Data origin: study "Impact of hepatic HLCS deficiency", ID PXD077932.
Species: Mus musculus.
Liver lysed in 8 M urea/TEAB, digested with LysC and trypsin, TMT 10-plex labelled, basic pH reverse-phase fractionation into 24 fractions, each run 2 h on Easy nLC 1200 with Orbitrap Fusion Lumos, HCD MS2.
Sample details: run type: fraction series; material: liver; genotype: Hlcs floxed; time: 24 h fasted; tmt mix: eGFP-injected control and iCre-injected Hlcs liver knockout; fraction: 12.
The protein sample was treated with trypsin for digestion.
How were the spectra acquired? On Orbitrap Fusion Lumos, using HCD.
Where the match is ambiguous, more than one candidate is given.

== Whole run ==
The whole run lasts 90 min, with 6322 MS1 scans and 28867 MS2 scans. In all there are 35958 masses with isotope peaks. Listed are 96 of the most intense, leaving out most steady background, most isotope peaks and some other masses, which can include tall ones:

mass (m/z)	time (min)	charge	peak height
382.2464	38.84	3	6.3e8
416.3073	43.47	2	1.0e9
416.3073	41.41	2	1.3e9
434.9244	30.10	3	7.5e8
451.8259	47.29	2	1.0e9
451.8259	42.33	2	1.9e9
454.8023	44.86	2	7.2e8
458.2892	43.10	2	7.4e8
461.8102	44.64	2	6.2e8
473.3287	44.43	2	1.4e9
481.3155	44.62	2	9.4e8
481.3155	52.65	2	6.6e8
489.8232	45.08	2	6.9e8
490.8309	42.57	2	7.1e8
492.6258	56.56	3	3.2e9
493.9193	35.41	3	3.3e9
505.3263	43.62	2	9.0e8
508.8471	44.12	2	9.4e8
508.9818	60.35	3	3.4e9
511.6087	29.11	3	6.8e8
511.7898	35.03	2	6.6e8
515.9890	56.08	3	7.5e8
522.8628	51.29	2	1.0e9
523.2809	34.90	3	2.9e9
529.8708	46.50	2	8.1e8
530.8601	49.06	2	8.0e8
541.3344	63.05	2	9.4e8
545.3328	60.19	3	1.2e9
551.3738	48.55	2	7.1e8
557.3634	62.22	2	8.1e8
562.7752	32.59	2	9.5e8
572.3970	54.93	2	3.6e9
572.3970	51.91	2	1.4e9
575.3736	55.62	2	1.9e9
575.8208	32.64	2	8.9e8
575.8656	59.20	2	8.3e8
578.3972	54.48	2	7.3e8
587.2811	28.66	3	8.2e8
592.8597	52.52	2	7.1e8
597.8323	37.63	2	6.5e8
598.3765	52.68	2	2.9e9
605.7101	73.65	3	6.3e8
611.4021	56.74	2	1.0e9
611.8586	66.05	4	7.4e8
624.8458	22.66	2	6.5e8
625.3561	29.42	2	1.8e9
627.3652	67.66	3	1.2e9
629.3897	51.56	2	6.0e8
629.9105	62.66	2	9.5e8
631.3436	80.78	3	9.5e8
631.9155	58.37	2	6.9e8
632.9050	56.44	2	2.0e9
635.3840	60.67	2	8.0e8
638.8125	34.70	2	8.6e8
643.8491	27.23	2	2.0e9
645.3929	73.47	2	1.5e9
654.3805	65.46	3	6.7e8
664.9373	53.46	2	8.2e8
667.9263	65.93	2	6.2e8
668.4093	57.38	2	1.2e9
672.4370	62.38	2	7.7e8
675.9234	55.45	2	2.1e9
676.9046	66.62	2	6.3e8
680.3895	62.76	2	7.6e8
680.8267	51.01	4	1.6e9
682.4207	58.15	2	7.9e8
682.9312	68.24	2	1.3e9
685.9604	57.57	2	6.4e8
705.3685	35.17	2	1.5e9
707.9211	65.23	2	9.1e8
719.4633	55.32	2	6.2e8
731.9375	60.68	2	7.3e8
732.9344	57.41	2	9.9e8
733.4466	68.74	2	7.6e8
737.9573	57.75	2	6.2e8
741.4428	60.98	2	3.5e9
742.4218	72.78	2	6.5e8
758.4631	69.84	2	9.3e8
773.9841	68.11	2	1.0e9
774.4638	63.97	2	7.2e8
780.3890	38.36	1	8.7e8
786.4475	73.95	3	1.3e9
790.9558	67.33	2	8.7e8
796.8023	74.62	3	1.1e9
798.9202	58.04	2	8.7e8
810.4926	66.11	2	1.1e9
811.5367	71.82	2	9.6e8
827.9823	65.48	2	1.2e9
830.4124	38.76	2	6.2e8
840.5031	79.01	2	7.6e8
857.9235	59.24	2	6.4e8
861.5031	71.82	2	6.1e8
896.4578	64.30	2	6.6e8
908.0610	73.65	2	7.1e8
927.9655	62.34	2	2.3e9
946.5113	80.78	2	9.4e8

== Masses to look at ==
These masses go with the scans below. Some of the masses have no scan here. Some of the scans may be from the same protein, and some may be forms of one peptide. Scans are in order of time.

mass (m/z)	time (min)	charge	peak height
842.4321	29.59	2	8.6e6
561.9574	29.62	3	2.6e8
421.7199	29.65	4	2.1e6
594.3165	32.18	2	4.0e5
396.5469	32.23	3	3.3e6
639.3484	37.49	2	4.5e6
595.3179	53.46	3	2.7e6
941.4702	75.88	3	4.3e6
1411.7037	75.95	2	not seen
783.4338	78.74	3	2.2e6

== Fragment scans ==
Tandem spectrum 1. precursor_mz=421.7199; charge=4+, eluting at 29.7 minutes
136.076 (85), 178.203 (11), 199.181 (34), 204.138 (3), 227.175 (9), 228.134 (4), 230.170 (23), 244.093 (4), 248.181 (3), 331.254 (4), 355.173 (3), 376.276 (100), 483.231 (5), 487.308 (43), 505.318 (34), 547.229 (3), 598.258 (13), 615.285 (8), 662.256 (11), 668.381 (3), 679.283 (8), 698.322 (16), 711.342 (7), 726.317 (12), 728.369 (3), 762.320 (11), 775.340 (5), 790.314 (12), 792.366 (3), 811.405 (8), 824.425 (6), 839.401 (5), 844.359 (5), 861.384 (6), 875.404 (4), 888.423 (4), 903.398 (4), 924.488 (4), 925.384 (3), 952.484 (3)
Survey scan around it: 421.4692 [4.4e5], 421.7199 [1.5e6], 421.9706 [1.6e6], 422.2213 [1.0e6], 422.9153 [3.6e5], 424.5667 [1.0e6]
Matches: {"ILNEM[Oxidation]RDQYEK[TMT6plex]": "high"}
From: Keratin, type I cytoskeletal 14 (KRT14, P02533, Homo sapiens) (or a close relative), a common contaminant
Explained peaks:
136.076 → Y immonium
199.181 → a2+
227.175 → b2+
228.134 → int. LN
230.170 → whole tag
244.093 → int. NE
376.276 → y1+
487.308 → y2-H2O+
505.318 → y2+
547.229 → int. NEM[Oxidation]R
668.381 → y3+
824.425 → b7-CH4SO+
888.423 → b7+
952.484 → b8-CH4SO+

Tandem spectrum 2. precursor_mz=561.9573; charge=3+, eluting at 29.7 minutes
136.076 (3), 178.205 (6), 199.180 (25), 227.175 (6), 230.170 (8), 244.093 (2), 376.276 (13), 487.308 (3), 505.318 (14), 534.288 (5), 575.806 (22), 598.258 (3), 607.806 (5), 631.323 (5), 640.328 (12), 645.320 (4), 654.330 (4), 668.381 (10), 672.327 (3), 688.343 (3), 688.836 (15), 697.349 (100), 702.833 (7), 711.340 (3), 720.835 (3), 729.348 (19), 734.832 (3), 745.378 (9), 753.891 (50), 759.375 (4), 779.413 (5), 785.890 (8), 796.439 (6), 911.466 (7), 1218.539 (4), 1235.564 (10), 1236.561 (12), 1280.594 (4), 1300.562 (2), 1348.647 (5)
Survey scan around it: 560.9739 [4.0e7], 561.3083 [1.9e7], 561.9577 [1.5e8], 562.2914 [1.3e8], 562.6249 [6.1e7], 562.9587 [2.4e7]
The same neutral mass as scan 1, in a different charge state and at about the same time. Shared peaks include scan 1's b2+, y1+, y2+ and y3+.
Matches: {"ILNEM[Oxidation]RDQYEK[TMT6plex]": "high"}
From: Keratin, type I cytoskeletal 14 (KRT14, P02533, Homo sapiens) (or a close relative), a common contaminant
Explained peaks:
136.076 → Y immonium
199.180 → a2+
227.175 → b2+
230.170 → whole tag
376.276 → y1+
487.308 → y2-H2O+
505.318 → y2+
534.288 → y6++
575.806 → y7-CH4SO++
607.806 → y7++
640.328 → y8-CH4SO++
668.381 → y3+
672.327 → y8++
697.349 → y9-CH4SO++
720.835 → y9-NH3++
729.348 → y9++
753.891 → y10-CH4SO++
779.413 → y4-NH3+
785.890 → y10++
796.439 → y4+
911.466 → y5+

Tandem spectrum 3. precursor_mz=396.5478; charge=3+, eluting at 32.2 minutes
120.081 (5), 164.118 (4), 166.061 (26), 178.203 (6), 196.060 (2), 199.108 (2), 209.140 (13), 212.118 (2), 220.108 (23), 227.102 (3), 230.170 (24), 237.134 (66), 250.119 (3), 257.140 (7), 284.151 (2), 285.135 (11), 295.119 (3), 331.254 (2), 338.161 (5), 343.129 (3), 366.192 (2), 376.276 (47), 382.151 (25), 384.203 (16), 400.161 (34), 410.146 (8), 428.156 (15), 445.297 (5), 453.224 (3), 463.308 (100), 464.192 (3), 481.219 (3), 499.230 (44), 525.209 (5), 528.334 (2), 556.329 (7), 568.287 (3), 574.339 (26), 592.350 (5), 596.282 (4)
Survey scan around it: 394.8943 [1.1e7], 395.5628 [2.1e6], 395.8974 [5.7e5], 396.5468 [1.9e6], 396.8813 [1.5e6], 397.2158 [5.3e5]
Matches: {"VHFDPESK[TMT6plex]": "high"}
From: Elongation factor G, mitochondrial (Gfm1, Q8K0D5)
Explained peaks:
120.081 → F immonium
199.108 → int. PE-CO
209.140 → a2+
227.102 → int. PE
230.170 → whole tag
237.134 → b2+
250.119 → b4++
257.140 → int. HF-CO
285.135 → int. HF
366.192 → b3-H2O+
376.276 → y1+
384.203 → b3+
400.161 → int. HFD
445.297 → y2-H2O+
463.308 → y2+
481.219 → b4-H2O+
499.230 → b4+
568.287 → a5+
574.339 → y3-H2O+
592.350 → y3+
596.282 → b5+

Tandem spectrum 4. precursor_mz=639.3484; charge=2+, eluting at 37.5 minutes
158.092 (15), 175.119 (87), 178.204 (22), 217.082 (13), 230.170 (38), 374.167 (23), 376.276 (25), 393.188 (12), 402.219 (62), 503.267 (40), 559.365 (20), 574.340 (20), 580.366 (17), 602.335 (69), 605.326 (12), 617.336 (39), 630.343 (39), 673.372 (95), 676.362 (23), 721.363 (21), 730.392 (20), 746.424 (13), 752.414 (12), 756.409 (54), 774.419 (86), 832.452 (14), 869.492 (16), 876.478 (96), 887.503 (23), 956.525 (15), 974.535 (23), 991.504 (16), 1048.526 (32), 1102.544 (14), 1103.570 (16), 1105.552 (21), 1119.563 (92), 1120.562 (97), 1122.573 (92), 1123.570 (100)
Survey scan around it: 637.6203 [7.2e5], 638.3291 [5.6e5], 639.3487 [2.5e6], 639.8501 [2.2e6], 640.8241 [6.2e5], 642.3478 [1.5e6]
Matches: {"[TMT6plex]-GDTVATLSER": "high"}
From: Trifunctional purine biosynthetic protein adenosine-3 (Gart, Q64737)
Explained peaks:
158.092 → y1-NH3+
175.119 → y1+
217.082 → int. DT
230.170 → whole tag
374.167 → y3-NH3+
402.219 → b2+
503.267 → b3+
574.340 → a4+
602.335 → b4+
605.326 → y5+
630.343 → precursor-H2O++
673.372 → b5+
676.362 → y6+
746.424 → a6+
756.409 → b6-H2O+
774.419 → b6+
869.492 → b7-H2O+
876.478 → y8+
887.503 → b7+
956.525 → b8-H2O+
974.535 → b8+
991.504 → y9+
1103.570 → b9+

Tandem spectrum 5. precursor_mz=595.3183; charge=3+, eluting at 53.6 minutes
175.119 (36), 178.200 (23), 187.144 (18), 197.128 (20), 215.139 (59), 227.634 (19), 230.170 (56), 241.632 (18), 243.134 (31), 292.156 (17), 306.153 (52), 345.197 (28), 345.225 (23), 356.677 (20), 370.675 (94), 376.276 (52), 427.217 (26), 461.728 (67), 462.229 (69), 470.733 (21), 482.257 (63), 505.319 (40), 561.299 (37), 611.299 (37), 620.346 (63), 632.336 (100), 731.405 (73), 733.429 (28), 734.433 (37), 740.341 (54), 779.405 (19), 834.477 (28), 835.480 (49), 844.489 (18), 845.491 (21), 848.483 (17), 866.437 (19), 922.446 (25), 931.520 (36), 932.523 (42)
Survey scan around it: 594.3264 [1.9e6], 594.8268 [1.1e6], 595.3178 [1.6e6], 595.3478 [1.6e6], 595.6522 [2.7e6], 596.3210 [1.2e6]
Matches: {"[TMT6plex]-DHEELSLVASEAVR": "high"}
From: Carboxypeptidase B2 (Cpb2, Q9JHH6)
Explained peaks:
175.119 → y1+
215.139 → int. EL-CO
230.170 → whole tag
241.632 → b2++
243.134 → int. EL
306.153 → b3++
345.197 → b1+
345.225 → y3+
370.675 → b4++
427.217 → b5++
461.728 → b6-H2O++
462.229 → b6-H2O++ isotope
470.733 → b6++
482.257 → b2+
561.299 → y5+
611.299 → b3+
632.336 → y6+
731.405 → y7+
740.341 → b4+
844.489 → y8+
922.446 → b6-H2O+
931.520 → y9+
932.523 → y9+ isotope

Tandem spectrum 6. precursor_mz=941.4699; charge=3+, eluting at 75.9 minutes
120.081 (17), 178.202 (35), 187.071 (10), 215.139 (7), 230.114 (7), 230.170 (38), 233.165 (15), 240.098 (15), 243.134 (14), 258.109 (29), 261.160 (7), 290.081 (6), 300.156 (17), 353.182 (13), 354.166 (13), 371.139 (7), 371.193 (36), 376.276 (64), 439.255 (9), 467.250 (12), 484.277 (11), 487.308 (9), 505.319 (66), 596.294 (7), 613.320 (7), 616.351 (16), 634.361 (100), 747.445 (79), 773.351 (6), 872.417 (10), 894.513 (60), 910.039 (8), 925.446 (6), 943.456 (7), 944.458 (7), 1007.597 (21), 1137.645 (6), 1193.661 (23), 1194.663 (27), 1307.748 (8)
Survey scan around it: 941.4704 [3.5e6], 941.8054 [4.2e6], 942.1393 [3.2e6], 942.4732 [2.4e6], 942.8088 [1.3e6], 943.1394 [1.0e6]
Matches: {"QELIEC[Carbamidomethyl]VANSDEQLGELFLEEK[TMT6plex]": "high"}
From: Elongation factor G, mitochondrial (Gfm1, Q8K0D5)
Explained peaks:
120.081 → F immonium
187.071 → int. GE
215.139 → int. EL-CO
230.114 → a2+
230.170 → whole tag
233.165 → int. LF-CO
240.098 → b2-H2O+
243.134 → int. EL
258.109 → b2+
261.160 → int. LF
290.081 → int. EC[Carbamidomethyl]
300.156 → int. LGE
353.182 → b3-H2O+
354.166 → b3-NH3+
371.193 → b3+
376.276 → y1+
467.250 → b4-NH3+
484.277 → b4+
487.308 → y2-H2O+
505.319 → y2+
596.294 → b5-NH3+
613.320 → b5+
616.351 → y3-H2O+
634.361 → y3+
747.445 → y4+
773.351 → b6+
872.417 → b7+
894.513 → y5+
925.446 → b8-H2O+
943.456 → b8+
944.458 → b8+ isotope
1007.597 → y6+
1193.661 → y8+
1194.663 → y8+ isotope

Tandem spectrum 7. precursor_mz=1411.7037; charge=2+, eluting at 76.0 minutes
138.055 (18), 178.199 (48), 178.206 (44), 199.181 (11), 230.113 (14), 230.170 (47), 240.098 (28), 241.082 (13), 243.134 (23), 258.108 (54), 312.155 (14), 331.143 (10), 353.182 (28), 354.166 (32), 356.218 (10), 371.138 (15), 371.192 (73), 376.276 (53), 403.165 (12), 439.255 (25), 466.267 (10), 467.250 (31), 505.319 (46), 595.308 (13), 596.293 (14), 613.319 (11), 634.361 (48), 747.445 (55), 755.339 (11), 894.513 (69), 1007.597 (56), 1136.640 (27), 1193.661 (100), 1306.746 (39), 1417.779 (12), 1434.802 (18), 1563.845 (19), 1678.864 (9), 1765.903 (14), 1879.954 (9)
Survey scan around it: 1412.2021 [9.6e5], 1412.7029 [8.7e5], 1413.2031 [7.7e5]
The same neutral mass as scan 6, at another charge and at about the same time. Recurring here: scan 6's b5+, y1+, y2+, y3+, y4+, y5+, y6+ and y8+.
Matches: {"QELIEC[Carbamidomethyl]VANSDEQLGELFLEEK[TMT6plex]": "high"}
From: Elongation factor G, mitochondrial (Gfm1, Q8K0D5)
Explained peaks:
230.113 → a2+
230.170 → whole tag
240.098 → b2-H2O+
241.082 → b2-NH3+
243.134 → int. EL
258.108 → b2+
331.143 → int. C[Carbamidomethyl]VA
353.182 → b3-H2O+
354.166 → b3-NH3+
356.218 → int. ELI
371.192 → b3+
376.276 → y1+
403.165 → int. IEC[Carbamidomethyl]
466.267 → b4-H2O+
467.250 → b4-NH3+
505.319 → y2+
595.308 → b5-H2O+
596.293 → b5-NH3+
613.319 → b5+
634.361 → y3+
747.445 → y4+
755.339 → b6-H2O+
894.513 → y5+
1007.597 → y6+
1136.640 → y7+
1193.661 → y8+
1306.746 → y9+
1417.779 → y10-NH3+
1434.802 → y10+
1563.845 → y11+
1678.864 → y12+
1765.903 → y13+
1879.954 → y14+

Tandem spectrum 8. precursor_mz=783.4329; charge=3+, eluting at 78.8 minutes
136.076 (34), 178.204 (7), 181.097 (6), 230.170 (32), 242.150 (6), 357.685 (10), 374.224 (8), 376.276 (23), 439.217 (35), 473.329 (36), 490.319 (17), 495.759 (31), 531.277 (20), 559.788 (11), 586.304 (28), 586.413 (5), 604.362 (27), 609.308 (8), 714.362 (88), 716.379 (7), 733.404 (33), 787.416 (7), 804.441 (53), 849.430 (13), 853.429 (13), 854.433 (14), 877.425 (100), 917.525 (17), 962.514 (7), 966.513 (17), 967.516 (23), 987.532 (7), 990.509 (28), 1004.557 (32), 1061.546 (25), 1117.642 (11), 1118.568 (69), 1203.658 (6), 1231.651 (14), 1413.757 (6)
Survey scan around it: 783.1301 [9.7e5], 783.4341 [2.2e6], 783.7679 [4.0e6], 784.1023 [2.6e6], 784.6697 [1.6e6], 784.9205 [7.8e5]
Matches: {"[TMT6plex]-GSPDQYLAGLLSLAENNK[TMT6plex]": "high"}
From: Deoxyribonuclease TATDN1 (Tatdn1, Q6P8M1)
Explained peaks:
136.076 → Y immonium
230.170 → whole tag
242.150 → int. LAG
374.224 → b2+
376.276 → y1+
490.319 → y2+
586.304 → b4+
604.362 → y3+
714.362 → b5+
716.379 → y4-NH3+
733.404 → y4+
787.416 → y5-NH3+
804.441 → y5+
849.430 → a6+
877.425 → b6+
917.525 → y6+
962.514 → a7+
987.532 → y7-NH3+
990.509 → b7+
1004.557 → y7+
1061.546 → b8+
1117.642 → y8+
1118.568 → b9+
1203.658 → a10+
1231.651 → b10+
1413.757 → b12-H2O+

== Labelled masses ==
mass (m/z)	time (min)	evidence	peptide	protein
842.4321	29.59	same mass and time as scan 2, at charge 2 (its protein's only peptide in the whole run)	ILNEM[Oxidation]RDQYEK[TMT6plex]	KRT14 of Homo sapiens (or a close relative), a contaminant (rests on one peptide)
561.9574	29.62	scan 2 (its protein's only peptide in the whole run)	ILNEM[Oxidation]RDQYEK[TMT6plex]	KRT14 of Homo sapiens (or a close relative), a contaminant (rests on one peptide)
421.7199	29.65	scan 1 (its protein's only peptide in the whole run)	ILNEM[Oxidation]RDQYEK[TMT6plex]	KRT14 of Homo sapiens (or a close relative), a contaminant (rests on one peptide)
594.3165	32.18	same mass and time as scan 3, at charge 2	VHFDPESK[TMT6plex]	Gfm1
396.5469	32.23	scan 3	VHFDPESK[TMT6plex]	Gfm1
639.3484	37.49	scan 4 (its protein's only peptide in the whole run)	[TMT6plex]-GDTVATLSER	Gart (rests on one peptide)
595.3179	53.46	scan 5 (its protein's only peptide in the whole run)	[TMT6plex]-DHEELSLVASEAVR	Cpb2 (rests on one peptide)
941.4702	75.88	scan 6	QELIEC[Carbamidomethyl]VANSDEQLGELFLEEK[TMT6plex]	Gfm1
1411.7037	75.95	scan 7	QELIEC[Carbamidomethyl]VANSDEQLGELFLEEK[TMT6plex]	Gfm1
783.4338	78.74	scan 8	[TMT6plex]-GSPDQYLAGLLSLAENNK[TMT6plex]	Tatdn1

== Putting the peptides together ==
- Scans 3, 6 and 7: 2 peptides of Elongation factor G, mitochondrial (Gfm1, Q8K0D5). These scans cover residues 252-273 and 482-489 of its 751 residues.